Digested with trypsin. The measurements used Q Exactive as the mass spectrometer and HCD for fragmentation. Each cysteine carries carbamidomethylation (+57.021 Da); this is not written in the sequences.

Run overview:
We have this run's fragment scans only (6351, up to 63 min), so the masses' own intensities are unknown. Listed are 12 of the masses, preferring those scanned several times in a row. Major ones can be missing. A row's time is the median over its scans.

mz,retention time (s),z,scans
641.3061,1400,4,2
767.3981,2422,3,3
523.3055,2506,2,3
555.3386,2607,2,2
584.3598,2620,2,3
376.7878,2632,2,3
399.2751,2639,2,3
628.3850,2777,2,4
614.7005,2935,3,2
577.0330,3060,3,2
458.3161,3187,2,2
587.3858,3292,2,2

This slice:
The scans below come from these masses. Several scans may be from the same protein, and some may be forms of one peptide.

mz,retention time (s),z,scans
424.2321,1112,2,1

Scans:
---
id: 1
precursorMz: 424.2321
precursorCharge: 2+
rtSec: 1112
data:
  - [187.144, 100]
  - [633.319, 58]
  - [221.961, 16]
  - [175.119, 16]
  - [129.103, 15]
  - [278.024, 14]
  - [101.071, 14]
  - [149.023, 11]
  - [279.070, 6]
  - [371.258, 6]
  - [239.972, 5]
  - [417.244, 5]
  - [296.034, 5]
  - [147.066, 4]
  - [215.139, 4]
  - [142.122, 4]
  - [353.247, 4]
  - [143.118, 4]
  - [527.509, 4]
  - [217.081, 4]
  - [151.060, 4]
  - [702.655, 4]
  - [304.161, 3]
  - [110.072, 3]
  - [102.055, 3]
Identified fragments: [(175.119, "y1 +R"), (304.161, "y2 +E"), (417.244, "y3 +L"), (633.319, "y5 +SE"), (215.139, "b2 +TI"), (187.144, "a2"), (217.081, "int(SE)"), (102.055, "imm. E")]
Candidates:
1. TISELER | 0.85

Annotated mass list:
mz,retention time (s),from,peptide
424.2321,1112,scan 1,TISELER